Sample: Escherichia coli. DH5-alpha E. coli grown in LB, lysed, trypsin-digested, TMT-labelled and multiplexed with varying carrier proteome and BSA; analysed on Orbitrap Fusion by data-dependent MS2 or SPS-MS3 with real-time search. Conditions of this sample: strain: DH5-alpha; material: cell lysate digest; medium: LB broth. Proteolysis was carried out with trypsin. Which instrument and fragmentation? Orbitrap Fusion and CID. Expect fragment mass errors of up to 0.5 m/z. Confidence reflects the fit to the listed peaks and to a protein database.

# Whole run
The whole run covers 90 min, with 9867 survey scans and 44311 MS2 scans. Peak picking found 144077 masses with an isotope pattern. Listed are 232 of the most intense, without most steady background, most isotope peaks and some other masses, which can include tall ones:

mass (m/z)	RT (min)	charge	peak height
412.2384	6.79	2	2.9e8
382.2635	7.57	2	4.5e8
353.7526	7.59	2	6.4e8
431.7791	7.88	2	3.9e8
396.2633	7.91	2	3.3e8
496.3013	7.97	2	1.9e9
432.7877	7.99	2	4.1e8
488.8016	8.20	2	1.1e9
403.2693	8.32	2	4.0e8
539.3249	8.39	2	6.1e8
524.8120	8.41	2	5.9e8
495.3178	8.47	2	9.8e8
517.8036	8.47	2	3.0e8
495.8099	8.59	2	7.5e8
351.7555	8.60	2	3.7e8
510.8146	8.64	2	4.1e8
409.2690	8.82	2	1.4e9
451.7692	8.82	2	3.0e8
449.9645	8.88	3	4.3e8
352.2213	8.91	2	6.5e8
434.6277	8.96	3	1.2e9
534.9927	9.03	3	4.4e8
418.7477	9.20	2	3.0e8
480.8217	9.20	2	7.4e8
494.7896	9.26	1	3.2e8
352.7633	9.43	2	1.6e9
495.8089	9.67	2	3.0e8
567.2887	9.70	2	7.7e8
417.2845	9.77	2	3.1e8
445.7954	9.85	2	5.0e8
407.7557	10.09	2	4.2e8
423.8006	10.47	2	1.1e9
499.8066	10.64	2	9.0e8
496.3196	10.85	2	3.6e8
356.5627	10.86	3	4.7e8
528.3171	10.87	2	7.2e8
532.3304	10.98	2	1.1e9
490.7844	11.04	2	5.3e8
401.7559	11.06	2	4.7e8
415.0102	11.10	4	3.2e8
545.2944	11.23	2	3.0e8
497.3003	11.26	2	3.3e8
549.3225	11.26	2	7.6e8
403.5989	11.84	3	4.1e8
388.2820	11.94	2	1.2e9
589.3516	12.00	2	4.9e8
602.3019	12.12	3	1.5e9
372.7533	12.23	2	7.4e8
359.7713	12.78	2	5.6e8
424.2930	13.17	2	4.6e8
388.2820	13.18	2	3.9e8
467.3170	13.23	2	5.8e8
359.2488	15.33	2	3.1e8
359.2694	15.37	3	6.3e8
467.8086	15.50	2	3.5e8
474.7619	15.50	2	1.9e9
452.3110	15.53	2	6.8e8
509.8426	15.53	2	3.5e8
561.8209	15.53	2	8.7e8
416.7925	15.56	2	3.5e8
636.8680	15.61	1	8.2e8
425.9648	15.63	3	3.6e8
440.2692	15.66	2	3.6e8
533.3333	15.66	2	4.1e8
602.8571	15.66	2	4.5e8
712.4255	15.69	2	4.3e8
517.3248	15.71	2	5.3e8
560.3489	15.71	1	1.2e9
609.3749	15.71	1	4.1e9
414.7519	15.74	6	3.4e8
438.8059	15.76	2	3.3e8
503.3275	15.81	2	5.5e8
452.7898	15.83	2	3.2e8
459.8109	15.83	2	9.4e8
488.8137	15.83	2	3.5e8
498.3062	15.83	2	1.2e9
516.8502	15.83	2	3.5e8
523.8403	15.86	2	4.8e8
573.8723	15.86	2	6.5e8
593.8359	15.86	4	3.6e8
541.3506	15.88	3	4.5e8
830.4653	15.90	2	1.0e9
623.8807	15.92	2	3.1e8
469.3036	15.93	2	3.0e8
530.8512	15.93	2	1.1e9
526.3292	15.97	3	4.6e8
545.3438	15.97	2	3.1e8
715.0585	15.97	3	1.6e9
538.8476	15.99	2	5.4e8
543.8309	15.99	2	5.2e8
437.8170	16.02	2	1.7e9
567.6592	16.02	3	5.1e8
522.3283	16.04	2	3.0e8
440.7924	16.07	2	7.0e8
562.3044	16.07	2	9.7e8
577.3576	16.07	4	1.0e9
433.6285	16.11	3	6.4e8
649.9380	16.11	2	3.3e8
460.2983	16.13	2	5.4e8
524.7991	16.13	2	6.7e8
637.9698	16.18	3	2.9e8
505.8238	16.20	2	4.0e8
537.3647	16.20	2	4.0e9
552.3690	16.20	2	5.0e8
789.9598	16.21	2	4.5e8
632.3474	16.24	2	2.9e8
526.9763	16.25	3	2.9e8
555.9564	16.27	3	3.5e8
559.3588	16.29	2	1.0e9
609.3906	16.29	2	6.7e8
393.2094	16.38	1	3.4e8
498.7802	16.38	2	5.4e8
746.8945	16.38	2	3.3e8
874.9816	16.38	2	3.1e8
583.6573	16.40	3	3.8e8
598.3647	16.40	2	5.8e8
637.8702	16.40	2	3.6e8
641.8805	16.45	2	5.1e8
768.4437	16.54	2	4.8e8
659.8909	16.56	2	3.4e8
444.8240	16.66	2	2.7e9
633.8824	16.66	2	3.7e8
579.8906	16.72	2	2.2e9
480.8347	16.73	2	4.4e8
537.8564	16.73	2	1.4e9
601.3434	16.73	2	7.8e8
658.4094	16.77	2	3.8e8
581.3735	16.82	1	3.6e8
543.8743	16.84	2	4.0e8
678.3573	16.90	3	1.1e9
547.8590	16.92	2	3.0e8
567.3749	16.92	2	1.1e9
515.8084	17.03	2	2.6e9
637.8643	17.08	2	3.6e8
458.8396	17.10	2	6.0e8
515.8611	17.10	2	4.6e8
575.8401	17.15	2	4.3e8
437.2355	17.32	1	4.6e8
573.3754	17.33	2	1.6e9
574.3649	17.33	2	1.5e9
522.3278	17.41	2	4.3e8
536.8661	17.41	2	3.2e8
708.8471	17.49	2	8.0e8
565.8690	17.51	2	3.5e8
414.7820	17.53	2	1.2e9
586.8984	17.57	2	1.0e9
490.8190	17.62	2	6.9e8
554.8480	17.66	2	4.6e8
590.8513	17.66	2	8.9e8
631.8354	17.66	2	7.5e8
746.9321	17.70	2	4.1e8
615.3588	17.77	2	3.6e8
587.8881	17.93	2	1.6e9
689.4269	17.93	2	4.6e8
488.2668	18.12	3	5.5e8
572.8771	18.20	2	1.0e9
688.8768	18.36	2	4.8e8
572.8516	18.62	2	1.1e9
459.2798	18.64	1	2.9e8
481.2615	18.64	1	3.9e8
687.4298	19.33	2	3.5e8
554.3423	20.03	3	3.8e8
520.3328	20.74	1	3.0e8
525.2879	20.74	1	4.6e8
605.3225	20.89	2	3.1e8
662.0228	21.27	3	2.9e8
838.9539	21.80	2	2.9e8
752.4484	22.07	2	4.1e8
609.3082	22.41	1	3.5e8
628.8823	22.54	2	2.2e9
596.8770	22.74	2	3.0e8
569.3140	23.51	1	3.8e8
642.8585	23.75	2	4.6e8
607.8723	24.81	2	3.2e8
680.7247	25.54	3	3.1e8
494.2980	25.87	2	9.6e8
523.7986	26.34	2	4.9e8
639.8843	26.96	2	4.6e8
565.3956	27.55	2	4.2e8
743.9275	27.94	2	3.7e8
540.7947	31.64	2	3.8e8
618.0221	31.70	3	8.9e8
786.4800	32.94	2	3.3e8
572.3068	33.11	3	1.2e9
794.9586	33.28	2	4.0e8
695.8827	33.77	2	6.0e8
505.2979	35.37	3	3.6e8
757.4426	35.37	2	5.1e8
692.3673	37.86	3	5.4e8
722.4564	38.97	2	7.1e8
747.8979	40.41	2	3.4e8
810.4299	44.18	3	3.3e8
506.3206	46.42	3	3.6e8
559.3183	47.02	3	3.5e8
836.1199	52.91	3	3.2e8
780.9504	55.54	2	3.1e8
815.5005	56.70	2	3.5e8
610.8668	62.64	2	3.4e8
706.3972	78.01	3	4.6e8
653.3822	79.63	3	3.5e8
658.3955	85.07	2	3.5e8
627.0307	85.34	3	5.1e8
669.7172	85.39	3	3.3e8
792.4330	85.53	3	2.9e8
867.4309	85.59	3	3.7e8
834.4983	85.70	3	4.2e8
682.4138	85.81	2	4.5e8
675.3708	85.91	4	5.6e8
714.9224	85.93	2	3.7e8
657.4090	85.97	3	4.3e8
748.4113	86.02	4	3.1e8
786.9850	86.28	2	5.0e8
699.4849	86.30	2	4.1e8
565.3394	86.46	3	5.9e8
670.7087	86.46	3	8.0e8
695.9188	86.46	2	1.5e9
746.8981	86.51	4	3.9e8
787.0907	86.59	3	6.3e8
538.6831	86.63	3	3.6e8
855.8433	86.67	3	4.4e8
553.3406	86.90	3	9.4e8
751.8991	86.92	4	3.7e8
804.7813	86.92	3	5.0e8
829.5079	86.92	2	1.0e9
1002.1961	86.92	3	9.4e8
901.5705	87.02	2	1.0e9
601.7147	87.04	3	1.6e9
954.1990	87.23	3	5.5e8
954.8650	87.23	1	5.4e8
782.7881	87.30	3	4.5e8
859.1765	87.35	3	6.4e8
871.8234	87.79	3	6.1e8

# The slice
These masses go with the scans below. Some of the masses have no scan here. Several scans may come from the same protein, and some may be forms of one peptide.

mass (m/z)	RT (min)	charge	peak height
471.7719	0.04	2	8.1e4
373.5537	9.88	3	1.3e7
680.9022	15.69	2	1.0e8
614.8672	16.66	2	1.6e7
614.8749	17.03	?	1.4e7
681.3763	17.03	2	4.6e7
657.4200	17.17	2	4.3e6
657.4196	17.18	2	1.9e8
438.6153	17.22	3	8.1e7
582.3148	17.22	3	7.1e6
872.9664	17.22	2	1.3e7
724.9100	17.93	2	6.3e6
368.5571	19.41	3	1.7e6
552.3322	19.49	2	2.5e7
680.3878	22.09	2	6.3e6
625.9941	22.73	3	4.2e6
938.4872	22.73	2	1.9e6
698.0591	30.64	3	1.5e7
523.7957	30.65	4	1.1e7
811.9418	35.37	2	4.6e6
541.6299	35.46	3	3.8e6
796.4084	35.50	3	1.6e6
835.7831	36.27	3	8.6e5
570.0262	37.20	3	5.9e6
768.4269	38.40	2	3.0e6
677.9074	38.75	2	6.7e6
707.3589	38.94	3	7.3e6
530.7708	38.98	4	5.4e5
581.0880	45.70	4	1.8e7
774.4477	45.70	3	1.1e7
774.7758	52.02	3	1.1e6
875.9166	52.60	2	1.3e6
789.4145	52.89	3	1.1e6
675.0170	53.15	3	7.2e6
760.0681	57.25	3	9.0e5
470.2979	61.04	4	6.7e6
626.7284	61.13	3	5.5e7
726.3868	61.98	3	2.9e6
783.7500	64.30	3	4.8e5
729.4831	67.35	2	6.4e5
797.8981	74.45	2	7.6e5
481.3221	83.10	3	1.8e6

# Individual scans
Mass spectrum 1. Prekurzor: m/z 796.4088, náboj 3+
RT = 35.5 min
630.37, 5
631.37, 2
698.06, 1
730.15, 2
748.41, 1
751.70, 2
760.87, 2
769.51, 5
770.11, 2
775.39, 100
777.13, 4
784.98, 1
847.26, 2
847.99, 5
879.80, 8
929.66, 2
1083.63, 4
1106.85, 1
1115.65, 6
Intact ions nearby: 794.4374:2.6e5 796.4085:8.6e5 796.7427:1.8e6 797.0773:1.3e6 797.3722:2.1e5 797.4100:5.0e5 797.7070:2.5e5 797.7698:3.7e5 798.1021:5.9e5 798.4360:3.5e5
Assignment: [+229.1629]-ATIDGLENM[+15.9949]NSPEMVAAK[+229.1629], carrying a sodium ion in place of a proton (+21.982 Da) at an undetermined site
Estimated confidence: 0.35
Source protein: Small ribosomal subunit protein uS5 (rpsE, P0A7W3), if the peptide is right
What each peak is: 630.37 is b4, 631.37 is b4 M+1, 730.15 is y11^2, 879.80 is y14^2, 1083.63 is y8

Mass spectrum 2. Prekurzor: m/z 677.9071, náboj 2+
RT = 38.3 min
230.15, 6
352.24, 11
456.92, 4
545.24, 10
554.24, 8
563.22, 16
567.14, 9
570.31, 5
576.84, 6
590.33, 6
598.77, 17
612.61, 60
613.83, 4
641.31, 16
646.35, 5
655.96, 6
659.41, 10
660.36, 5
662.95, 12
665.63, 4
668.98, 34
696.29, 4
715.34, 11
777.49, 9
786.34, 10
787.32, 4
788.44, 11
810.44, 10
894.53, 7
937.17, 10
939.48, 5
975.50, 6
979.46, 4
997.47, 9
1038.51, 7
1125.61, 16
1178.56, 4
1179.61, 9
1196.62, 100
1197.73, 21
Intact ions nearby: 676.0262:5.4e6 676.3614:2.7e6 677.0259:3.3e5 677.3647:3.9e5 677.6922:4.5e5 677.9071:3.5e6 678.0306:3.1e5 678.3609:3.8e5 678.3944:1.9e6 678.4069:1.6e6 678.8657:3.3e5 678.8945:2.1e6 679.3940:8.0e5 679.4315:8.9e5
Assignment: [+229.1629]-SVEEILGK[+229.1629] with a sodium ion in place of a proton (+21.982 Da) (unlocalised)
Estimated confidence: 0.40
Source protein: Small ribosomal subunit protein uS5 (rpsE, P0A7W3), if the peptide is right
What each peak is: 545.24 is b3, 659.41 is y4, 660.36 is y4 M+1, 668.98 is parent-18^2, 696.29 is b4, 810.44 is y5, 894.53 is a6, 939.48 is y6, 979.46 is b7, 1038.51 is y7

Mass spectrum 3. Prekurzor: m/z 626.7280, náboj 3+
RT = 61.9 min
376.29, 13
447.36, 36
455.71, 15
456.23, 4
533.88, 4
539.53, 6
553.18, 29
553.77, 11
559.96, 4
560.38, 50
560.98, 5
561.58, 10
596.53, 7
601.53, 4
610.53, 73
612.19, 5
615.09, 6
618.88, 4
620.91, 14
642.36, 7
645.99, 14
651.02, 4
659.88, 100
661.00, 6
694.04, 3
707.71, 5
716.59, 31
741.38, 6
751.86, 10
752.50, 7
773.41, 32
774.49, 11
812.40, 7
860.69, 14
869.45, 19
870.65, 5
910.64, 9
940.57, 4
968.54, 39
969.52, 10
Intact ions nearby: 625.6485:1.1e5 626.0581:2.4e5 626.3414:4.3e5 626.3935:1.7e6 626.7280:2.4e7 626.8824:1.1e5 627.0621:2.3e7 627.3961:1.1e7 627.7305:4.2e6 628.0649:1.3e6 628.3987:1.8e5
Assignment: [+229.1629]-AVLEVAGVHNVLAK[+229.1629]
Estimated confidence: 0.99
Source protein: Small ribosomal subunit protein uS5 (rpsE, P0A7W3)
What each peak is: 376.29 is y1, 447.36 is y2, 455.71 is y6^2, 533.88 is y8^2, 553.18 is b9^2, 560.38 is y3, 610.53 is b10^2, 618.88 is y10^2, 620.91 is parent-18^3, 642.36 is b4, 659.88 is b11^2, 716.59 is b12^2, 741.38 is b5, 751.86 is b13^2, 773.41 is y5, 774.49 is y5 M+1, 812.40 is b6, 869.45 is b7, 870.65 is b7 M+1, 910.64 is y6, 968.54 is b8, 969.52 is b8 M+1

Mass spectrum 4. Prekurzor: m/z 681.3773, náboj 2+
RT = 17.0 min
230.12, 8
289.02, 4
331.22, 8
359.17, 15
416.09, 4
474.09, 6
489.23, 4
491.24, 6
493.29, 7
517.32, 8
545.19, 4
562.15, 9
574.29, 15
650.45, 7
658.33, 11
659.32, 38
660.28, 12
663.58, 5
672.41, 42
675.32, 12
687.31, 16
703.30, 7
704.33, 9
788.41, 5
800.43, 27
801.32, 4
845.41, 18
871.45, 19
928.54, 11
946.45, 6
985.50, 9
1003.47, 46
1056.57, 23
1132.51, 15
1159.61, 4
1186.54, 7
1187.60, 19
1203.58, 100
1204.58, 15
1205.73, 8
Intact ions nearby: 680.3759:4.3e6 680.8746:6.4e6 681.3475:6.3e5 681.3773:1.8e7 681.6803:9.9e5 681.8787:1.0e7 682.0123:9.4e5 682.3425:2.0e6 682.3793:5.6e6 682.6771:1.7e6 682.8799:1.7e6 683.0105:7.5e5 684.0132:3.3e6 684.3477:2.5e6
Assignment: [+229.1629]-EGTGIIAGGAMR
Estimated confidence: 0.99
Source protein: Small ribosomal subunit protein uS5 (rpsE, P0A7W3)
What each peak is: 289.02 is y2-17, 331.22 is a1, 359.17 is b1, 489.23 is a3, 491.24 is y5, 517.32 is b3, 545.19 is y6-17, 562.15 is y6, 574.29 is b4, 658.33 is y7-17, 659.32 is a5, 672.41 is parent-18^2, 675.32 is y7, 687.31 is b5, 788.41 is y8, 800.43 is b6, 801.32 is b6 M+1, 845.41 is y9, 871.45 is b7, 928.54 is b8, 946.45 is y10, 985.50 is b9, 1003.47 is y11, 1056.57 is b10, 1159.61 is a11, 1187.60 is b11

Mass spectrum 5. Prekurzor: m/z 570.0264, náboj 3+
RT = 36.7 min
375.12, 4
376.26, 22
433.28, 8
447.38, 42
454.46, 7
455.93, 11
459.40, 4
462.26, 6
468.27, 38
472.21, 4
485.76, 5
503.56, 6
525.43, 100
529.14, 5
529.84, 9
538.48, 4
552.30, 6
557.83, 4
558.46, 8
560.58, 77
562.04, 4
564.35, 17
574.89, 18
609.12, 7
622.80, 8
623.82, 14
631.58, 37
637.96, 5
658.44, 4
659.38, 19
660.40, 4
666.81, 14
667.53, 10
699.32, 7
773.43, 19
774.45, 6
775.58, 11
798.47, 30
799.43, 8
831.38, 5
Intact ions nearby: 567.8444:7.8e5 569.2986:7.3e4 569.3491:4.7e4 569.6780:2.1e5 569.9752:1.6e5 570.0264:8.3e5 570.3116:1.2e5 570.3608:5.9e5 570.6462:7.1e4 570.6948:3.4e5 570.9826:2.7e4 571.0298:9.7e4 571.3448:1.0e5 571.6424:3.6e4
Relative to scan 3, the neutral mass is about 170.10 Da lighter. Recurring here: that scan's y1, y2, y3, y5 and y6^2. Shifted by that mass, divided by the ion's charge: scan 3's b4 to 472.21 (b2 here), b7 to 699.32 (b5 here), b8 to 798.47 (b6 here), b9^2 to 468.27 (b7^2 here), b10^2 to 525.43 (b8^2 here).
Assignment: [+229.1629]-LEVAGVHNVLAK[+229.1629]
Estimated confidence: 0.99
Source protein: Small ribosomal subunit protein uS5 (rpsE, P0A7W3)
What each peak is: 376.26 is y1, 447.38 is y2, 455.93 is y6^2, 468.27 is b7^2, 472.21 is b2, 525.43 is b8^2, 560.58 is y3, 564.35 is parent-18^3, 574.89 is b9^2, 631.58 is b10^2, 659.38 is y4, 660.40 is y4 M+1, 666.81 is b11^2, 699.32 is b5, 773.43 is y5, 774.45 is y5 M+1, 798.47 is b6, 799.43 is b6 M+1

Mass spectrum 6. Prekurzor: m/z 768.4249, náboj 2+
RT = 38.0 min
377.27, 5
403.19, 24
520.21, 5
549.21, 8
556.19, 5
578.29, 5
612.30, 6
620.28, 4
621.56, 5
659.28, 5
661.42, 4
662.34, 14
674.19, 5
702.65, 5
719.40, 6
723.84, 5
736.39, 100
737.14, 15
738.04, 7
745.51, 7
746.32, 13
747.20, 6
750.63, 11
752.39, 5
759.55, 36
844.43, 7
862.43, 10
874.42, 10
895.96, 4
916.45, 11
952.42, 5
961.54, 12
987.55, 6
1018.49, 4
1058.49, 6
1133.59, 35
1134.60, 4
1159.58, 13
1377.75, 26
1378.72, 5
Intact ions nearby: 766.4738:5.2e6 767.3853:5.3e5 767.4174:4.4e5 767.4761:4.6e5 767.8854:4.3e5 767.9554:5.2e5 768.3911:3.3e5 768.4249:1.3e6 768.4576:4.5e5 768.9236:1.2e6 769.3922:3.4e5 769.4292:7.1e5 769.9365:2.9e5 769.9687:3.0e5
Assignment: [+229.1629]-FTALTVVGDGNGR
Estimated confidence: 0.99
Source protein: Small ribosomal subunit protein uS5 (rpsE, P0A7W3)
What each peak is: 377.27 is b1, 403.19 is y4, 549.21 is b3, 662.34 is b4, 674.19 is y7, 745.51 is b5-18, 759.55 is parent-18^2, 844.43 is b6-18, 862.43 is b6, 874.42 is y9, 961.54 is b7, 987.55 is y10, 1018.49 is b8, 1058.49 is y11, 1133.59 is b9, 1134.60 is b9 M+1, 1159.58 is y12

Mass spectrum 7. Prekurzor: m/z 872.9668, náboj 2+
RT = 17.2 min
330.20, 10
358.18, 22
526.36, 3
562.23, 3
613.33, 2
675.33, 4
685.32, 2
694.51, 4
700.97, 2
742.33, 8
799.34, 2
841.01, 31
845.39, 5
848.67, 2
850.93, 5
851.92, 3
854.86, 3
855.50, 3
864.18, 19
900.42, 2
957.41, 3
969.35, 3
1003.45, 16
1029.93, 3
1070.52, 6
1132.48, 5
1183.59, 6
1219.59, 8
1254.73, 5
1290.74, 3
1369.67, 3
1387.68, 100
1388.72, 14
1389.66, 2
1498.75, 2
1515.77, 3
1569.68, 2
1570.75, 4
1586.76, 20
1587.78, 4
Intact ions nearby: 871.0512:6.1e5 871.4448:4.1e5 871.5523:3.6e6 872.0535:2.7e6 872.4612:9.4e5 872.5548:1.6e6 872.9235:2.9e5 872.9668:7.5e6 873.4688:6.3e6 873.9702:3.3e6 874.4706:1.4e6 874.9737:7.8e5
Against scan 4, the neutral mass is about 383.18 Da heavier. Shared peaks include that scan's y6, y7, y9 and y11. Moved by the same mass: that scan's b1 to 742.33 (b5 here), b3 to 900.42 (b7 here), b4 to 957.41 (b8 here), b5 to 1070.52 (b9 here), b6 to 1183.59 (b10 here).
Assignment: [+229.1629]-QPASEGTGIIAGGAMR
Estimated confidence: 0.99
Source protein: Small ribosomal subunit protein uS5 (rpsE, P0A7W3)
What each peak is: 330.20 is a1, 358.18 is b1, 526.36 is b3, 562.23 is y6, 613.33 is b4, 675.33 is y7, 694.51 is y15^2, 742.33 is b5, 799.34 is b6, 845.39 is y9, 864.18 is parent-18^2, 900.42 is b7, 957.41 is b8, 1003.45 is y11, 1070.52 is b9, 1132.48 is y12, 1183.59 is b10, 1219.59 is y13, 1254.73 is b11, 1290.74 is y14, 1369.67 is y15-18, 1387.68 is y15, 1388.72 is y15 M+1, 1570.75 is b15

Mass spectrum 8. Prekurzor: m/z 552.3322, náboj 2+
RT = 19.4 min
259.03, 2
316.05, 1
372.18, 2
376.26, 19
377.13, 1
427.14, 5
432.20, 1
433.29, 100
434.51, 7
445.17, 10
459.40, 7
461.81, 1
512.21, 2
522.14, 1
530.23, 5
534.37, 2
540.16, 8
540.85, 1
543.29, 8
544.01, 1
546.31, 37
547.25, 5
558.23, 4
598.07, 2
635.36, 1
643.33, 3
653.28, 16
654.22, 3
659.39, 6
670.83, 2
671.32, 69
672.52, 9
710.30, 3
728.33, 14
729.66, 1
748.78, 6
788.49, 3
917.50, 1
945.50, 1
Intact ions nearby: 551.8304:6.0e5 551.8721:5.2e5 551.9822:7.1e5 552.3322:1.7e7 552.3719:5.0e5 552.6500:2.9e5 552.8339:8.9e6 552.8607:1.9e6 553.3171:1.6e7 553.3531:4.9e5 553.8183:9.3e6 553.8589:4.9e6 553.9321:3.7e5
Assignment: SVEEILGK[+229.1629]
Estimated confidence: 0.99
Source protein: Small ribosomal subunit protein uS5 (rpsE, P0A7W3)
What each peak is: 376.26 is y1, 377.13 is y1 M+1, 427.14 is b4-18, 433.29 is y2, 445.17 is b4, 459.40 is y6^2, 530.23 is a5, 540.16 is b5-18, 543.29 is parent-18^2, 546.31 is y3, 547.25 is y3 M+1, 558.23 is b5, 643.33 is a6, 653.28 is b6-18, 654.22 is b6-18 M+1, 659.39 is y4, 671.32 is b6, 672.52 is b6 M+1, 710.30 is b7-18, 728.33 is b7, 788.49 is y5

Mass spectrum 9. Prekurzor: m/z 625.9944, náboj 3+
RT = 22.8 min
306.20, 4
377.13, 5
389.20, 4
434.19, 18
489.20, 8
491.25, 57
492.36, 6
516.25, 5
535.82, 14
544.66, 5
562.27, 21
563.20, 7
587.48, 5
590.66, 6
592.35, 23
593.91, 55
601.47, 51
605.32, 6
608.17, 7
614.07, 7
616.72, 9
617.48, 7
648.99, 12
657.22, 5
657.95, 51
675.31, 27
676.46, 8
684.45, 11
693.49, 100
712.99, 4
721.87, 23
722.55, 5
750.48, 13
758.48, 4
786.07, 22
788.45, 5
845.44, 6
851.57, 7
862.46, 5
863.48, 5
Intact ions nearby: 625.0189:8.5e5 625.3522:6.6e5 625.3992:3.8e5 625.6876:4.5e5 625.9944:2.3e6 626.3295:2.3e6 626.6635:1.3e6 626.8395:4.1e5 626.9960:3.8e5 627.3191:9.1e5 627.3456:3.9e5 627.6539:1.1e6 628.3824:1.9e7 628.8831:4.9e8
Relative to scan 7, the neutral mass is about 131.04 Da heavier. Recurring here: scan 7's y6, y7 and y9. Shifted by that mass: that scan's b1 to 489.20 (b2 here).
Assignment: [+229.1629]-MQPASEGTGIIAGGAMR
Estimated confidence: 0.99
Source protein: Small ribosomal subunit protein uS5 (rpsE, P0A7W3)
What each peak is: 306.20 is y2, 377.13 is y3, 434.19 is y4, 489.20 is b2, 491.25 is y5, 492.36 is y5 M+1, 516.25 is b8^2, 535.82 is b9-18^2, 562.27 is y6, 563.20 is y6 M+1, 592.35 is b10-18^2, 601.47 is b10^2, 648.99 is b11-18^2, 657.95 is b11^2, 675.31 is y7, 676.46 is y7 M+1, 684.45 is b12-18^2, 693.49 is b12^2, 712.99 is b13-18^2, 721.87 is b13^2, 750.48 is b14^2, 758.48 is y16^2, 786.07 is b15^2, 788.45 is y8, 845.44 is y9, 851.57 is b16^2

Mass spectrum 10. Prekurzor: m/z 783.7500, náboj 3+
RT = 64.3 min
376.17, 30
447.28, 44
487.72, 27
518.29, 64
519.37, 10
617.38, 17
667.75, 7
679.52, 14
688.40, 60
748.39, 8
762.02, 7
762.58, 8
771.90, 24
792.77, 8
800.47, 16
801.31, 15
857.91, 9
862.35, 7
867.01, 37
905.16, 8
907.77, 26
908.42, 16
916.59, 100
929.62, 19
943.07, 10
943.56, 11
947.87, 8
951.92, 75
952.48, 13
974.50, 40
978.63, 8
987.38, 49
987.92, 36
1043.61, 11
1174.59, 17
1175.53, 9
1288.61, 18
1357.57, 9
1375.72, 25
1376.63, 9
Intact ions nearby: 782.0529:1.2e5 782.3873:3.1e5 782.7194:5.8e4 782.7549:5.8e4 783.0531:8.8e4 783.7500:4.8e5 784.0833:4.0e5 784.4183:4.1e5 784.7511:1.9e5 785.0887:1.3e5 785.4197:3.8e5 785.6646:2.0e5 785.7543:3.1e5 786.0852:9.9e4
Assignment: [+229.1629]-ATIDGLENMNSPEMVAAK[+229.1629]
Estimated confidence: 0.99
Source protein: Small ribosomal subunit protein uS5 (rpsE, P0A7W3)
What each peak is: 376.17 is y1, 447.28 is y2, 487.72 is y7^2, 518.29 is y3, 519.37 is y3 M+1, 617.38 is y4, 679.52 is b11-18^2, 688.40 is b11^2, 748.39 is y5, 800.47 is b6, 857.91 is b14-18^2, 867.01 is b14^2, 916.59 is b15^2, 929.62 is b7, 943.07 is b16-18^2, 951.92 is b16^2, 974.50 is y7, 978.63 is b17-18^2, 987.38 is b17^2, 1043.61 is b8, 1174.59 is b9, 1288.61 is b10, 1375.72 is b11, 1376.63 is b11 M+1

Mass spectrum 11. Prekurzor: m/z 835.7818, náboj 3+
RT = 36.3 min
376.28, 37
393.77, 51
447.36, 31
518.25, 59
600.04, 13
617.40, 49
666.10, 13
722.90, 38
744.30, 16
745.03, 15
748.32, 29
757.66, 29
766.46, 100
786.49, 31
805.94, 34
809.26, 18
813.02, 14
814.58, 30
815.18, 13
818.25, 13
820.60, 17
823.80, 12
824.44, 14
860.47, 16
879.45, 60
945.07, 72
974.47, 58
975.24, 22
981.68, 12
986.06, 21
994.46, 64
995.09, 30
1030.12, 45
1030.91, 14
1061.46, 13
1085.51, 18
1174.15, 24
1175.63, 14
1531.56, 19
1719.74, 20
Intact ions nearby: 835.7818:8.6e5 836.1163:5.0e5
Relative to scan 10, the neutral mass is about 156.10 Da heavier. Recurring here: scan 10's y1, y2, y3, y4, y5 and y7. Shifted by that mass, divided by the ion's charge: scan 10's b7 to 1085.51 (b8 here), b11 to 1531.56 (b12 here), b11^2 to 766.46 (b12^2 here), b14^2 to 945.07 (b15^2 here), b15^2 to 994.46 (b16^2 here).
Assignment: [+229.1629]-RATIDGLENMNSPEMVAAK[+229.1629]
Estimated confidence: 0.99
Source protein: Small ribosomal subunit protein uS5 (rpsE, P0A7W3)
What each peak is: 376.28 is y1, 393.77 is b5^2, 447.36 is y2, 518.25 is y3, 617.40 is y4, 666.10 is b10^2, 722.90 is b11^2, 748.32 is y5, 757.66 is b12-18^2 or b12-17^2, 766.46 is b12^2, 786.49 is b5, 805.94 is b13-18^2, 814.58 is b13^2, 860.47 is y14^2 or y6-17, 879.45 is b14^2, 945.07 is b15^2, 974.47 is y7, 994.46 is b16^2, 1030.12 is b17^2, 1061.46 is y8, 1085.51 is b8, 1175.63 is y9, 1531.56 is b12, 1719.74 is y14

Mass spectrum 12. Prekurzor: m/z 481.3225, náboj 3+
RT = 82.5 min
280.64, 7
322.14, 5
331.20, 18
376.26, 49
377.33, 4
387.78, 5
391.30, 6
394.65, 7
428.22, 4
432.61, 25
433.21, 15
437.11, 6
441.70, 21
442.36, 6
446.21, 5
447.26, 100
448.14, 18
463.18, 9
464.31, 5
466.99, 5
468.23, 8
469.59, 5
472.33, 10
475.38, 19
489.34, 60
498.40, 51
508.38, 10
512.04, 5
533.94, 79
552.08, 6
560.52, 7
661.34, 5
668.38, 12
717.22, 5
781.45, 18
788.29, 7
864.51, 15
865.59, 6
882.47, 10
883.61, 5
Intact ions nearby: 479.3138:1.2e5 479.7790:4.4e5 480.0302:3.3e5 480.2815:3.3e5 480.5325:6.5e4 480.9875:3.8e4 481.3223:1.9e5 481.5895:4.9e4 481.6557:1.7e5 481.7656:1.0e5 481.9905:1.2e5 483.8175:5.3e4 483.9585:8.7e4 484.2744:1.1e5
Assignment: unknown

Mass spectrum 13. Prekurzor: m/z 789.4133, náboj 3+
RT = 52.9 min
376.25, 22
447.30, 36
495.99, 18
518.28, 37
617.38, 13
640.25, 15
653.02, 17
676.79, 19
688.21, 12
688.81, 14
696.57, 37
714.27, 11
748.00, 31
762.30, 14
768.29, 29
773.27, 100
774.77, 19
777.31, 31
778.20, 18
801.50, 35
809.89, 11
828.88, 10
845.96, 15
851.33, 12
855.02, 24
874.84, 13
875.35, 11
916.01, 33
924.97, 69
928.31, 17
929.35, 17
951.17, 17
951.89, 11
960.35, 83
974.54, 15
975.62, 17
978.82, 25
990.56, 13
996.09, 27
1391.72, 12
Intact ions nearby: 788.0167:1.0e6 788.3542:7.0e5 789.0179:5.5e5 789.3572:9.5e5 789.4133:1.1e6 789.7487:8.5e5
Assignment: [+229.1629]-ATIDGLEN[+0.9840]M[+15.9949]NSPEMVAAK[+229.1629]
Estimated confidence: 0.25
Other possibilities: [+229.1629]-ATIDGLENM[+15.9949]N[+0.9840]SPEMVAAK[+229.1629] [0.20]
Source protein: Small ribosomal subunit protein uS5 (rpsE, P0A7W3), if the peptide is right
What each peak is (best match): 376.25 is y1, 447.30 is y2, 518.28 is y3, 617.38 is y4, 653.02 is y10-18^2 or b10^2, 696.57 is b11^2, 774.77 is y12-18^2, 809.89 is b13^2, 875.35 is b14^2, 916.01 is b15-18^2, 924.97 is b15^2, 929.35 is b7, 951.89 is b16-18^2 or b16-17^2, 960.35 is b16^2, 974.54 is y7, 996.09 is b17^2

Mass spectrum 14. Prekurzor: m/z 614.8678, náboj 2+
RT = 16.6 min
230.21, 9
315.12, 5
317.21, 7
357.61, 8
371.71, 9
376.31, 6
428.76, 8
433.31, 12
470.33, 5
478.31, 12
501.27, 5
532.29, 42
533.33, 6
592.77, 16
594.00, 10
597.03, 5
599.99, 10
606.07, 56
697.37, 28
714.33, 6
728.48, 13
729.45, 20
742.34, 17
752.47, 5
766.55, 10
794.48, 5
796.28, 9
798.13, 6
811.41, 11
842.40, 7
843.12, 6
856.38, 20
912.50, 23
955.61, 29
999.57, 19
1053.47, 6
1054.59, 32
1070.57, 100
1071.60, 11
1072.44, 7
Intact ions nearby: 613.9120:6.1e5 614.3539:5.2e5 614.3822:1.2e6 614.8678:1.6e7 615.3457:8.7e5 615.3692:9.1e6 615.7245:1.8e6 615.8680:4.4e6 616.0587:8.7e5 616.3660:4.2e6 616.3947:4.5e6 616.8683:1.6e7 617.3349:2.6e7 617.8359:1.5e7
Assignment: [+229.1629]-STNPINVVR
Estimated confidence: 0.99
Source protein: Small ribosomal subunit protein uS5 (rpsE, P0A7W3)
What each peak is: 317.21 is b1, 470.33 is y4-17, 532.29 is b3, 533.33 is b3 M+1, 606.07 is parent-18^2, 697.37 is y6, 714.33 is a5, 742.34 is b5, 794.48 is y7-17, 811.41 is y7, 856.38 is b6, 912.50 is y8, 955.61 is b7, 1054.59 is b8

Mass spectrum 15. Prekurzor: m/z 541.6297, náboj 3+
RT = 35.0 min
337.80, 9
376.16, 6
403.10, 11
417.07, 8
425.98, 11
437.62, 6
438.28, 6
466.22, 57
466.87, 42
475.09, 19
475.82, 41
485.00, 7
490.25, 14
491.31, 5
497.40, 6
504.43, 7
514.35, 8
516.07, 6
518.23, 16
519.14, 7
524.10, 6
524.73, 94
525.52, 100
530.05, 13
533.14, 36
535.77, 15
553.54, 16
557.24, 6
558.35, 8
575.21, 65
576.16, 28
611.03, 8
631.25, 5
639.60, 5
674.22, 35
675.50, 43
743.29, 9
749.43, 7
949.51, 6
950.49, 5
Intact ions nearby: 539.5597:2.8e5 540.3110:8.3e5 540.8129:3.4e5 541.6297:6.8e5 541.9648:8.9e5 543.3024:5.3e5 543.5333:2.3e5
Compared with scan 6, the neutral mass is about 87.03 Da heavier. The peaks in common include that scan's y4 and y7. Moved by the same mass: scan 6's b4 to 749.43 (b5 here), b6 to 949.51 (b7 here).
Assignment: [+229.1629]-SFTALTVVGDGNGR
Estimated confidence: 0.90
Source protein: Small ribosomal subunit protein uS5 (rpsE, P0A7W3)
What each peak is: 337.80 is y7^2, 403.10 is y4, 425.98 is b6^2, 437.62 is y9^2, 466.22 is b7-18^2, 475.09 is b7^2, 518.23 is y5, 519.14 is y5 M+1, 524.73 is b8^2, 530.05 is y11^2, 535.77 is parent-18^3, 553.54 is b9^2, 557.24 is y6-18, 575.21 is y6, 576.16 is y6 M+1, 611.03 is b10^2, 674.22 is y7, 749.43 is b5, 949.51 is b7

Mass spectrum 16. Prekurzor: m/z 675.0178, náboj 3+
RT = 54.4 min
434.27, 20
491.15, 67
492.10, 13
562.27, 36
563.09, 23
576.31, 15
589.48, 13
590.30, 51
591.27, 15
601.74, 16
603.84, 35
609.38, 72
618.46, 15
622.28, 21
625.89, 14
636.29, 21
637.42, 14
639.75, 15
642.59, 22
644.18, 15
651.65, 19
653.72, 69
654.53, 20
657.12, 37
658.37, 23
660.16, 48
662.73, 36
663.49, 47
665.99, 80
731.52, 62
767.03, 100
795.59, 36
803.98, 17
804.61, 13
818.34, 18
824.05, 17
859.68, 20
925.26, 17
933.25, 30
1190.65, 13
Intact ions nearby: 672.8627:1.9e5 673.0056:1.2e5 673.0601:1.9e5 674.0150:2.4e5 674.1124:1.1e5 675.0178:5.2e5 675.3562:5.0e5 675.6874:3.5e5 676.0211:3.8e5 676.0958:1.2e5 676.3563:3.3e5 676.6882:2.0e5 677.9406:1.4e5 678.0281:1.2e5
Compared with scan 9, the neutral mass is about 147.07 Da heavier. Shared peaks include that scan's y4, y5 and y6. Shifted by that mass, divided by the ion's charge: scan 9's b2 to 636.29 (b3 here), b11^2 to 731.52 (b12^2 here), b12^2 to 767.03 (b13^2 here), b13^2 to 795.59 (b14^2 here), b15^2 to 859.68 (b16^2 here).
Assignment: [+229.1629]-FMQPASEGTGIIAGGAMR
Estimated confidence: 0.90
Source protein: Small ribosomal subunit protein uS5 (rpsE, P0A7W3)
What each peak is: 434.27 is y4, 491.15 is y5, 492.10 is y5 M+1, 562.27 is y6, 609.38 is b10-18^2, 618.46 is b10^2, 636.29 is b3, 658.37 is y7-17, 665.99 is b11-18^2, 731.52 is b12^2, 767.03 is b13^2, 795.59 is b14^2, 804.61 is b5, 824.05 is y17^2 or b15^2, 859.68 is b16^2, 925.26 is b17^2

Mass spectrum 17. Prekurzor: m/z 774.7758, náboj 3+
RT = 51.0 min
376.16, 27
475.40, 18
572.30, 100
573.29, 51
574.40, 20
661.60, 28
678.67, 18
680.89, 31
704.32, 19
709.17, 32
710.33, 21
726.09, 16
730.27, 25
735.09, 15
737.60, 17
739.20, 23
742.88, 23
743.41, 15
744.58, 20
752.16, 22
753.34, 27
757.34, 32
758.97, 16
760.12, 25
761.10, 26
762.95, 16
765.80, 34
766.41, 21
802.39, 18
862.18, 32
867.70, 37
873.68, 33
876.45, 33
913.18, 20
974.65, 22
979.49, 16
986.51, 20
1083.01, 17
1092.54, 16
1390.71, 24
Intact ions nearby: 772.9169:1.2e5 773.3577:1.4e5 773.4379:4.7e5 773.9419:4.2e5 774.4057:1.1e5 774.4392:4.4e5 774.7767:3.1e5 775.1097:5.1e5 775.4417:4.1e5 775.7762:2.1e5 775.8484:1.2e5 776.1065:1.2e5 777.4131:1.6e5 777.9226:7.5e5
Assignment: [+229.1629]-N[+0.9840]MINVALNNGTLQHPVK[+229.1629]
Estimated confidence: 0.65
Other possibilities: [+229.1629]-NMIN[+0.9840]VALNNGTLQHPVK[+229.1629] [0.30]
Source protein: Small ribosomal subunit protein uS5 (rpsE, P0A7W3)
What each peak is (best match): 376.16 is y1, 475.40 is y2, 572.30 is y3, 709.17 is y4, 743.41 is b12^2, 761.10 is y12^2, 802.39 is b5, 867.70 is y14^2, 873.68 is b6, 876.45 is b14^2, 986.51 is b7

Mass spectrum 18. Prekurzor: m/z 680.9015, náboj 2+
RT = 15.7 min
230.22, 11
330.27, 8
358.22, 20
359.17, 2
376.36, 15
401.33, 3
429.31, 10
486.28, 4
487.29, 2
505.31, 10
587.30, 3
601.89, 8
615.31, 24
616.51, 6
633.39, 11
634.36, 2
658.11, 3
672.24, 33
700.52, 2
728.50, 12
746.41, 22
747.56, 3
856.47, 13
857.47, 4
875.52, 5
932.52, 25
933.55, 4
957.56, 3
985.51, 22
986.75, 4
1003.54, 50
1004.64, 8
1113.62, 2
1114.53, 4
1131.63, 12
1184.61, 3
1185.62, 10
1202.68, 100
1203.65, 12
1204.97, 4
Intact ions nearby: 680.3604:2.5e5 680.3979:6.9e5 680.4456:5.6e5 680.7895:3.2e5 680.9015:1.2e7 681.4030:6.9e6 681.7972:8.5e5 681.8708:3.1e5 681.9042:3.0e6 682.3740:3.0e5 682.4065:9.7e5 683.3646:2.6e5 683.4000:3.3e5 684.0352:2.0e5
Assignment: [+229.1629]-QAGELQEK[+229.1629]
Estimated confidence: 0.99
Source protein: Small ribosomal subunit protein uS5 (rpsE, P0A7W3)
What each peak is: 330.27 is a1, 358.22 is b1, 376.36 is y1, 401.33 is a2, 429.31 is b2, 486.28 is b3, 505.31 is y2, 587.30 is a4, 615.31 is b4, 616.51 is b4 M+1, 633.39 is y3, 634.36 is y3 M+1, 672.24 is parent-18^2, 728.50 is b5, 746.41 is y4, 747.56 is y4 M+1, 856.47 is b6, 875.52 is y5, 932.52 is y6, 933.55 is y6 M+1, 957.56 is a7, 985.51 is b7, 1003.54 is y7, 1004.64 is y7 M+1

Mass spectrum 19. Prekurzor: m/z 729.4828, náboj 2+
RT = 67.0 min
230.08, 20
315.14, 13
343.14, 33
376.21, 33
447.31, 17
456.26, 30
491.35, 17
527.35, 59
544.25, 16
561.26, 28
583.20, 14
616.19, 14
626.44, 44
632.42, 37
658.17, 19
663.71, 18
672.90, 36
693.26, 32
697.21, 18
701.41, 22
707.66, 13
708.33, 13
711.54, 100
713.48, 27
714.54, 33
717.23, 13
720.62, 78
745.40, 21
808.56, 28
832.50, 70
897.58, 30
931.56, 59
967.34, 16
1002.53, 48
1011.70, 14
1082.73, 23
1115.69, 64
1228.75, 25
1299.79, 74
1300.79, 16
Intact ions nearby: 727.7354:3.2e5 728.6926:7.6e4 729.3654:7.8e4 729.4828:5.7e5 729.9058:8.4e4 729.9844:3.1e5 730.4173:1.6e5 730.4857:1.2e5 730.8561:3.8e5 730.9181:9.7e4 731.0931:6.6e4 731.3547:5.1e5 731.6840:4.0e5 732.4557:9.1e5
Assignment: [+229.1629]-LIAVNRVSK[+229.1629]
Estimated confidence: 0.75
Source protein: Small ribosomal subunit protein uS5 (rpsE, P0A7W3), if the peptide is right
What each peak is: 315.14 is a1, 343.14 is b1, 376.21 is y1, 456.26 is b2, 527.35 is b3, 544.25 is y3-18, 626.44 is b4, 701.41 is y4-17, 720.62 is parent-18^2, 832.50 is y5, 931.56 is y6, 1002.53 is y7, 1082.73 is b8, 1115.69 is y8

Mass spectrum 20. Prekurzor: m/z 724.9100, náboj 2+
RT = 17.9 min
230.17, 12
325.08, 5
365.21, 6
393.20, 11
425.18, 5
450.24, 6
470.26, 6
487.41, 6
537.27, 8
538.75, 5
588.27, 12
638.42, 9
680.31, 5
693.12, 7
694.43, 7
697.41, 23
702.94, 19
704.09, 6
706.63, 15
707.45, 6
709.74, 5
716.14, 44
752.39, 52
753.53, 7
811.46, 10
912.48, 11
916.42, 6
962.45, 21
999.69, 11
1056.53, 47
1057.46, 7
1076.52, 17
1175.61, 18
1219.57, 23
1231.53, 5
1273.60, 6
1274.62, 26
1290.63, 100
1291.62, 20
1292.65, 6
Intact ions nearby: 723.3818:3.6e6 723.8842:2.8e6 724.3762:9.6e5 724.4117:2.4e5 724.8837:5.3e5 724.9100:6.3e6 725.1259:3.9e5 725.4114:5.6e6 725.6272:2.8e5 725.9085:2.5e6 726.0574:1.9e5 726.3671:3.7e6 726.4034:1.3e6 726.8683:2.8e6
Compared with scan 14, this peptide measures about 220.08 Da heavier. The peaks in common include that scan's y6, y7 and y8. Shifted by that mass: that scan's b1 to 537.27 (b3 here), b3 to 752.39 (b5 here), b5 to 962.45 (b7 here), b6 to 1076.52 (b8 here), b7 to 1175.61 (b9 here).
Assignment: [+229.1629]-YGSTNPINVVR
Estimated confidence: 0.99
Source protein: Small ribosomal subunit protein uS5 (rpsE, P0A7W3)
What each peak is: 365.21 is a1, 393.20 is b1, 450.24 is b2, 470.26 is y4-17, 487.41 is y4, 537.27 is b3, 638.42 is b4, 680.31 is y6-17, 697.41 is y6, 716.14 is parent-18^2, 752.39 is b5, 753.53 is b5 M+1, 811.46 is y7, 912.48 is y8, 962.45 is b7, 999.69 is y9, 1056.53 is y10, 1057.46 is y10 M+1, 1076.52 is b8, 1175.61 is b9, 1274.62 is b10

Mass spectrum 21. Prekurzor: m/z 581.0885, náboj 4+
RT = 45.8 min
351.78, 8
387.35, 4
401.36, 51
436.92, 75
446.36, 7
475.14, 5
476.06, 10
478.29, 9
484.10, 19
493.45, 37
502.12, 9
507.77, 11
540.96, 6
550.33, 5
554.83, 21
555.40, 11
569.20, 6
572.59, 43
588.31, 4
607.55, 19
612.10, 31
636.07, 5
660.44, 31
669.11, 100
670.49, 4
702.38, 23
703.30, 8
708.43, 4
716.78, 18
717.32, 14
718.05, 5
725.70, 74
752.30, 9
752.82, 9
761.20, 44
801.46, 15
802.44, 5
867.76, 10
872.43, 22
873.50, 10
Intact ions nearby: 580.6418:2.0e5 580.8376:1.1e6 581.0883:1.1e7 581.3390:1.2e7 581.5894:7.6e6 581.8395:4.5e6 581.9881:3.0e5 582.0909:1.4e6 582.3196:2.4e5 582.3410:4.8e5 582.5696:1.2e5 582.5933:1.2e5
Assignment: [+229.1629]-NMINVALNNGTLQHPVK[+229.1629]
Estimated confidence: 0.99
Source protein: Small ribosomal subunit protein uS5 (rpsE, P0A7W3)
What each peak is: 436.92 is b6^2, 446.36 is y10^3, 476.06 is y6^2, 484.10 is y11^3, 493.45 is b7^2, 507.77 is y12^3, 550.33 is b8^2, 554.83 is y8^2, 572.59 is y3, 588.31 is b3, 607.55 is b9^2, 612.10 is y9^2, 636.07 is b10^2, 669.11 is y10^2, 702.38 is b4, 703.30 is b4 M+1, 725.70 is y11^2, 761.20 is y12^2, 801.46 is b5, 802.44 is b5 M+1, 867.76 is y14^2, 872.43 is b6, 873.50 is b6 M+1

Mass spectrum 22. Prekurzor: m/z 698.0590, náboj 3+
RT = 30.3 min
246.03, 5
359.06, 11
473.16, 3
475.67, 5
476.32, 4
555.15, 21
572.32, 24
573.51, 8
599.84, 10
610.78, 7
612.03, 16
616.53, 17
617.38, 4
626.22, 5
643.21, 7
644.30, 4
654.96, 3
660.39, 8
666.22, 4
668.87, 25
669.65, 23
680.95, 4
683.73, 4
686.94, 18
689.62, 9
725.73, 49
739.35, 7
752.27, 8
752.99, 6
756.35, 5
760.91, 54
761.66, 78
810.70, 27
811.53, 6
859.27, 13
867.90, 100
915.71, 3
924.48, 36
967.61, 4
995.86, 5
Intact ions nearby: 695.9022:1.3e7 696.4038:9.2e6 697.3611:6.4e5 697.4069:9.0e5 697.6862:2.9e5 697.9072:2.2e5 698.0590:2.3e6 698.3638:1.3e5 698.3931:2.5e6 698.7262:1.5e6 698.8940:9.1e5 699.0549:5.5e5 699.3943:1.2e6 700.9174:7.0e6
Relative to scan 21, the neutral mass is about 229.17 Da lighter. The peaks in common include scan 21's y6^2, y9^2, y10^2, y11^2 and y14^2. Moved by the same mass: that scan's b3 to 359.06, b4 to 473.16, b6 to 643.21.
Assignment: NMINVALNNGTLQHPVK[+229.1629]
Estimated confidence: 0.99
Source protein: Small ribosomal subunit protein uS5 (rpsE, P0A7W3)
What each peak is: 246.03 is b2, 359.06 is b3, 473.16 is b4, 475.67 is y6^2, 572.32 is y3 or b5, 612.03 is y9^2, 616.53 is y15^3, 626.22 is b6-17, 643.21 is b6, 644.30 is b6 M+1, 668.87 is y10^2, 725.73 is y11^2, 739.35 is b7-17, 756.35 is b7, 760.91 is y12^2 or b14^2, 810.70 is y13^2, 859.27 is b16^2, 867.90 is y14^2, 924.48 is y15^2

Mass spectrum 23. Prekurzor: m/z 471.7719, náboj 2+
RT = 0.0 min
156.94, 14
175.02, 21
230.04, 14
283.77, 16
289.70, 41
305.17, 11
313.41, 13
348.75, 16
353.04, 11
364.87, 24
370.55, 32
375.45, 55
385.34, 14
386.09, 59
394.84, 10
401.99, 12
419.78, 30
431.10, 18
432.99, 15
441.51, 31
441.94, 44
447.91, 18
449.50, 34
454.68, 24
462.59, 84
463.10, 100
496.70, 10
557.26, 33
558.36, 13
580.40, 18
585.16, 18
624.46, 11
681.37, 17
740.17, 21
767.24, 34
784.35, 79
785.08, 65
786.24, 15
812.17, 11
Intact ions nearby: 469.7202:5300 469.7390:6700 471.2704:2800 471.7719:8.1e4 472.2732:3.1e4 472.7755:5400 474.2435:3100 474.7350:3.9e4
Assignment: [+229.1629]-GVHTGSR
Estimated confidence: 0.70
Source protein: Small ribosomal subunit protein uS5 (rpsE, P0A7W3), if the peptide is right
What each peak is: 156.94 is y1-18, 175.02 is y1, 386.09 is b2, 463.10 is parent-18^2, 557.26 is y5, 558.36 is y5 M+1, 624.46 is b4, 681.37 is b5

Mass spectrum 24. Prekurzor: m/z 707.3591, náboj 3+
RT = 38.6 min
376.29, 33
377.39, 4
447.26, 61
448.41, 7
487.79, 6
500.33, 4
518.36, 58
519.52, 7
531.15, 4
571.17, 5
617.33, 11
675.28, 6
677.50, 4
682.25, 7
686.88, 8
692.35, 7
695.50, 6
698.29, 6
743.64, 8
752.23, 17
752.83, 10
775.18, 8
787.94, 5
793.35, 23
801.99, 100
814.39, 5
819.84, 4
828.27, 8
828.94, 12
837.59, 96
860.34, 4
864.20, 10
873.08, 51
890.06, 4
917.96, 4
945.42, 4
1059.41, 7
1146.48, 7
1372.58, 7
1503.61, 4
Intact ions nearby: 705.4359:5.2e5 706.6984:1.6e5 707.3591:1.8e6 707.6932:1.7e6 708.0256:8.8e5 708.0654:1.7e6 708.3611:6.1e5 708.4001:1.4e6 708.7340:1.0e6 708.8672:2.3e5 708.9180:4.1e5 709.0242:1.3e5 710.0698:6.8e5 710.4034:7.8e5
Relative to scan 10, this peptide measures about 229.17 Da lighter. Shared peaks include that scan's y1, y2, y3, y4 and y7^2. Shifted by that mass: scan 10's b6 to 571.17, b8 to 814.39, b9 to 945.42, b10 to 1059.41, b11 to 1146.48.
Assignment: ATIDGLENMNSPEMVAAK[+229.1629]
Estimated confidence: 0.99
Source protein: Small ribosomal subunit protein uS5 (rpsE, P0A7W3)
What each peak is: 376.29 is y1, 377.39 is y1 M+1, 447.26 is y2, 448.41 is y2 M+1, 487.79 is y7^2, 500.33 is y3-18, 518.36 is y3, 519.52 is y3 M+1, 571.17 is b6, 617.33 is y4, 682.25 is b7-18, 686.88 is b13^2, 752.23 is b14^2, 793.35 is b15-18^2 or b15-17^2, 801.99 is b15^2, 814.39 is b8, 828.27 is b16-18^2, 837.59 is b16^2, 864.20 is b17-18^2, 873.08 is b17^2, 917.96 is y15^2, 945.42 is b9, 1059.41 is b10, 1146.48 is b11, 1372.58 is b13, 1503.61 is b14

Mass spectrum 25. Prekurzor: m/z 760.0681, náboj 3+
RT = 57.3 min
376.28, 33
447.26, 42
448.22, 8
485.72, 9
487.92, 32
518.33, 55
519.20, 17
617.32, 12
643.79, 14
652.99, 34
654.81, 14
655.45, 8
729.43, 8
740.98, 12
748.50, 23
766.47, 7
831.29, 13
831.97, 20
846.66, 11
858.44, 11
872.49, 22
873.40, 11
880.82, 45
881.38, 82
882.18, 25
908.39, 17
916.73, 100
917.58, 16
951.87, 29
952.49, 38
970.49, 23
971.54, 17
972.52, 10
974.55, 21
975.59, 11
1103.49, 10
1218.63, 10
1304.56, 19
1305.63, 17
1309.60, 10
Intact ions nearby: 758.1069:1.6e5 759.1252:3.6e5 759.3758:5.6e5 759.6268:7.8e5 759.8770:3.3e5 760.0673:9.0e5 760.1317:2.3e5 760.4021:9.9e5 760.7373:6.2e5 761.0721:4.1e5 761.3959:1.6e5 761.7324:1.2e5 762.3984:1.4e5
Against scan 10, this peptide measures about 71.05 Da lighter. Recurring here: that scan's y1, y2, y3, y4, y5, y7 and y7^2. Shifted by that mass, divided by the ion's charge: that scan's b6 to 729.43 (b5 here), b7 to 858.44 (b6 here), b9 to 1103.49 (b8 here), b11 to 1304.56 (b10 here), b11^2 to 652.99 (b10^2 here).
Assignment: [+229.1629]-TIDGLENMNSPEMVAAK[+229.1629]
Estimated confidence: 0.99
Source protein: Small ribosomal subunit protein uS5 (rpsE, P0A7W3)
What each peak is: 376.28 is y1, 447.26 is y2, 448.22 is y2 M+1, 487.92 is y7^2, 518.33 is y3, 519.20 is y3 M+1, 617.32 is y4, 643.79 is b10-18^2, 652.99 is b10^2, 729.43 is b5, 748.50 is y5, 831.29 is b13^2, 858.44 is b6, 881.38 is b14^2, 916.73 is b15^2, 951.87 is b16^2, 974.55 is y7, 975.59 is y7 M+1, 1103.49 is b8, 1304.56 is b10, 1305.63 is b10 M+1

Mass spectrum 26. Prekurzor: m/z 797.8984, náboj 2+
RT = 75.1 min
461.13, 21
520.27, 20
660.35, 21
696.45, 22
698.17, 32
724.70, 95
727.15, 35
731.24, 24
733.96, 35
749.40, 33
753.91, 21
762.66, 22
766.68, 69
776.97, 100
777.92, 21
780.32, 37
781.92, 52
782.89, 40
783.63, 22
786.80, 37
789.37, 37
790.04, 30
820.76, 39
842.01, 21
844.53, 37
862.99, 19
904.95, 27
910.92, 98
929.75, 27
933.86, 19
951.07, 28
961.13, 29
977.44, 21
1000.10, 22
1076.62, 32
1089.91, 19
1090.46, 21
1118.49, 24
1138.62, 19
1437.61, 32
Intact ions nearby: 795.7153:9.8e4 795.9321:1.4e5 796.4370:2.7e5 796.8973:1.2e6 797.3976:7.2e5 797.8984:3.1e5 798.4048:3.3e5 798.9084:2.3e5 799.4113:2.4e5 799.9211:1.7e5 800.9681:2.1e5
Assignment: not identified

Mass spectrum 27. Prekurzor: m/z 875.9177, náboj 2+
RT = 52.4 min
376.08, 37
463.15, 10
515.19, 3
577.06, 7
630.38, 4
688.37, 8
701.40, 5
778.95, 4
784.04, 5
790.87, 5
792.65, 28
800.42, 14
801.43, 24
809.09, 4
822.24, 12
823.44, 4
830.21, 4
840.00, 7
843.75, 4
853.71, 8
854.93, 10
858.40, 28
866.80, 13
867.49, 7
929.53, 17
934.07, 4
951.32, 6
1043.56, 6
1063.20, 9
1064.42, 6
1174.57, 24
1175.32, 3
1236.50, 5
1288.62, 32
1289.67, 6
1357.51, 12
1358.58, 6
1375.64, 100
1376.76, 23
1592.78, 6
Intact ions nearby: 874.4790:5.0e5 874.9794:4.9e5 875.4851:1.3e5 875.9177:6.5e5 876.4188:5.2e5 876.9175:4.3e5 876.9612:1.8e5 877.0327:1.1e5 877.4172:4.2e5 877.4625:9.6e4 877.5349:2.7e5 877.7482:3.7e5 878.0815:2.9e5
Relative to scan 10, this peptide measures about 598.41 Da lighter. Shared peaks include that scan's b6, b7, b8, b9, b10 and b11. Moved by the same mass: scan 10's y7 to 376.08 (y3 here).
Assignment: [+229.1629]-ATIDGLENMNSPEM
Estimated confidence: 0.99
Source protein: Small ribosomal subunit protein uS5 (rpsE, P0A7W3)
What each peak is: 376.08 is y3, 463.15 is y4, 515.19 is b3, 577.06 is y5, 630.38 is b4, 800.42 is b6, 822.24 is y7, 823.44 is y7 M+1, 866.80 is parent-18^2, 929.53 is b7, 951.32 is y8, 1043.56 is b8, 1174.57 is b9, 1236.50 is y11, 1288.62 is b10, 1289.67 is b10 M+1, 1357.51 is b11-18, 1375.64 is b11, 1376.76 is b11 M+1

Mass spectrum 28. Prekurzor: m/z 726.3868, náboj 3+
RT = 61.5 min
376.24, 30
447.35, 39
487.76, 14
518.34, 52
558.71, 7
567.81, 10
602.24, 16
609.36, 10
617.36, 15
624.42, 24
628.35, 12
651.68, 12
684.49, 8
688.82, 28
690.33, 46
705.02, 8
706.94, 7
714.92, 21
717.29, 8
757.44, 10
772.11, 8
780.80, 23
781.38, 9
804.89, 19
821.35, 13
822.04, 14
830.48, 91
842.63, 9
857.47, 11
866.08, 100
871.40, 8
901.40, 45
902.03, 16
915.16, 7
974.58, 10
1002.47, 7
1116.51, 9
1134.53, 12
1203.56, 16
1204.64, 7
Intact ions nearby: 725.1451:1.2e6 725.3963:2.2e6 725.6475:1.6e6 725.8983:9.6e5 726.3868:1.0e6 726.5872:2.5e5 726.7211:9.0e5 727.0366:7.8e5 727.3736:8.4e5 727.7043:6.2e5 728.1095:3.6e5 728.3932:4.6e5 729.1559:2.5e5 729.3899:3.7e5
Against scan 24, this peptide measures about 57.08 Da heavier. Recurring here: that scan's y1, y2, y3, y4 and y7^2. Shifted by that mass: scan 24's b6 to 628.35 (b4 here), b8 to 871.40 (b6 here), b9 to 1002.47 (b7 here), b10 to 1116.51 (b8 here), b11 to 1203.56 (b9 here).
Assignment: [+229.1629]-IDGLENMNSPEMVAAK[+229.1629]
Estimated confidence: 0.99
Source protein: Small ribosomal subunit protein uS5 (rpsE, P0A7W3)
What each peak is: 376.24 is y1, 447.35 is y2, 487.76 is y7^2, 518.34 is y3, 558.71 is b8^2, 602.24 is b9^2, 617.36 is y4, 628.35 is b4, 757.44 is b5, 772.11 is b12-18^2, 780.80 is b12^2, 821.35 is b13-18^2, 830.48 is b13^2, 866.08 is b14^2, 871.40 is b6, 901.40 is b15^2, 974.58 is y7, 1002.47 is b7, 1116.51 is b8, 1203.56 is b9, 1204.64 is b9 M+1

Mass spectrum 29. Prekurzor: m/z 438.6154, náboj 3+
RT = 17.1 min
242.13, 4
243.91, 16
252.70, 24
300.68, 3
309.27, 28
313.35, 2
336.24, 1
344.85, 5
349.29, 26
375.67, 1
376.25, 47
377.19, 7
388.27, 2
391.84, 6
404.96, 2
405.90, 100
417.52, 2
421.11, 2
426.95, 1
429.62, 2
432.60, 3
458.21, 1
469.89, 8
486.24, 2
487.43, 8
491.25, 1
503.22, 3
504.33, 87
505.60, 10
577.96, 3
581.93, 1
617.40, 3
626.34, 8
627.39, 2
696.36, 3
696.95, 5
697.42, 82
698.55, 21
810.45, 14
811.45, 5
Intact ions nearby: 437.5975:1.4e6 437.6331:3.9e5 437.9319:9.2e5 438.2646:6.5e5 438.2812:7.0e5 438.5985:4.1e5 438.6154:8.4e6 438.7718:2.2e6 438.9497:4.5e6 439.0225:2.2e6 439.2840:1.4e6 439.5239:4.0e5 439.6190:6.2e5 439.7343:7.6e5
Assignment: [+229.1629]-EVPAAIQK[+229.1629]
Estimated confidence: 0.99
Source protein: Small ribosomal subunit protein uS5 (rpsE, P0A7W3)
What each peak is: 252.70 is y2^2, 309.27 is y3^2, 344.85 is y4^2, 349.29 is b5^2, 376.25 is y1, 377.19 is y1 M+1, 405.90 is b6^2, 432.60 is parent-18^3, 504.33 is y2, 617.40 is y3, 626.34 is b4, 627.39 is b4 M+1, 697.42 is b5, 698.55 is b5 M+1, 810.45 is b6, 811.45 is b6 M+1

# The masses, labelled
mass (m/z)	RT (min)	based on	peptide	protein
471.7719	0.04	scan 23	[+229.1629]-GVHTGSR (uncertain)	rpsE, if the peptide is right
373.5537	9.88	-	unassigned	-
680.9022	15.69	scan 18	[+229.1629]-QAGELQEK[+229.1629]	rpsE
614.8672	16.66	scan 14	[+229.1629]-STNPINVVR	rpsE
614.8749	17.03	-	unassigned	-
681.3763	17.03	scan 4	[+229.1629]-EGTGIIAGGAMR	rpsE
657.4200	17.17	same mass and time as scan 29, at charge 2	[+229.1629]-EVPAAIQK[+229.1629]	rpsE
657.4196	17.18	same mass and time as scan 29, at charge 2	[+229.1629]-EVPAAIQK[+229.1629]	rpsE
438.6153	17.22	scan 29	[+229.1629]-EVPAAIQK[+229.1629]	rpsE
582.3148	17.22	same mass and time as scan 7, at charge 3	[+229.1629]-QPASEGTGIIAGGAMR	rpsE
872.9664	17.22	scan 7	[+229.1629]-QPASEGTGIIAGGAMR	rpsE
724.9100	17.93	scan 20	[+229.1629]-YGSTNPINVVR	rpsE
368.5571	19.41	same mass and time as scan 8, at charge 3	SVEEILGK[+229.1629]	rpsE
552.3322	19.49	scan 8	SVEEILGK[+229.1629]	rpsE
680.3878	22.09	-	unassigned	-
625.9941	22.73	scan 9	[+229.1629]-MQPASEGTGIIAGGAMR	rpsE
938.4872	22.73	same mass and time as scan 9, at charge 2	[+229.1629]-MQPASEGTGIIAGGAMR	rpsE
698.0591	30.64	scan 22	NMINVALNNGTLQHPVK[+229.1629]	rpsE
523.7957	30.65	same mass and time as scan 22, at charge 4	NMINVALNNGTLQHPVK[+229.1629]	rpsE
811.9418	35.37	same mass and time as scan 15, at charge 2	[+229.1629]-SFTALTVVGDGNGR	rpsE
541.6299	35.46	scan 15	[+229.1629]-SFTALTVVGDGNGR	rpsE
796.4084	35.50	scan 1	[+229.1629]-ATIDGLENM[+15.9949]NSPEMVAAK[+229.1629] and a sodium ion in place of a proton (+21.982 Da), position not fixed by the fragments (only a guess)	rpsE, if the peptide is right
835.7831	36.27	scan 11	[+229.1629]-RATIDGLENMNSPEMVAAK[+229.1629]	rpsE
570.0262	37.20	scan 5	[+229.1629]-LEVAGVHNVLAK[+229.1629]	rpsE
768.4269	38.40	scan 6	[+229.1629]-FTALTVVGDGNGR	rpsE
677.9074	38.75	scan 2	[+229.1629]-SVEEILGK[+229.1629], carrying a sodium ion in place of a proton (+21.982 Da) at an undetermined site (only a guess)	rpsE, if the peptide is right
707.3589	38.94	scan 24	ATIDGLENMNSPEMVAAK[+229.1629]	rpsE
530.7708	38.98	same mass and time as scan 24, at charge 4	ATIDGLENMNSPEMVAAK[+229.1629]	rpsE
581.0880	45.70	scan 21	[+229.1629]-NMINVALNNGTLQHPVK[+229.1629]	rpsE
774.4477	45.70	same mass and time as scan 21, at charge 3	[+229.1629]-NMINVALNNGTLQHPVK[+229.1629]	rpsE
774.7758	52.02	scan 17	[+229.1629]-N[+0.9840]MINVALNNGTLQHPVK[+229.1629] (site uncertain)	rpsE
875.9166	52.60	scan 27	[+229.1629]-ATIDGLENMNSPEM	rpsE
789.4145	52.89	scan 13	[+229.1629]-ATIDGLEN[+0.9840]M[+15.9949]NSPEMVAAK[+229.1629] (only a guess)	rpsE, if the peptide is right
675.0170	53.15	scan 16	[+229.1629]-FMQPASEGTGIIAGGAMR	rpsE
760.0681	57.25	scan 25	[+229.1629]-TIDGLENMNSPEMVAAK[+229.1629]	rpsE
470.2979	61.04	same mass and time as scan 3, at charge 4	[+229.1629]-AVLEVAGVHNVLAK[+229.1629]	rpsE
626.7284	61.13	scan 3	[+229.1629]-AVLEVAGVHNVLAK[+229.1629]	rpsE
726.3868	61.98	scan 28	[+229.1629]-IDGLENMNSPEMVAAK[+229.1629]	rpsE
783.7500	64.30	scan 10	[+229.1629]-ATIDGLENMNSPEMVAAK[+229.1629]	rpsE
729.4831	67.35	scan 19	[+229.1629]-LIAVNRVSK[+229.1629] (uncertain)	rpsE, if the peptide is right
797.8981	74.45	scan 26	unassigned	-
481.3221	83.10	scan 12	unassigned	-

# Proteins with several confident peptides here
- Scans 3, 4, 5, 6, 7, 8, 9, 10, 11, 14, 15, 16, 17, 18, 20, 21, 22, 24, 25, 27, 28 and 29: 19 peptides of Small ribosomal subunit protein uS5 (rpsE, P0A7W3). These scans cover residues 7-14, 32-45, 55-62, 70-86, 95-126, 128-156 and 160-167 of its 167 residues. Scans 1, 2, 13, 19 and 23 may belong here too.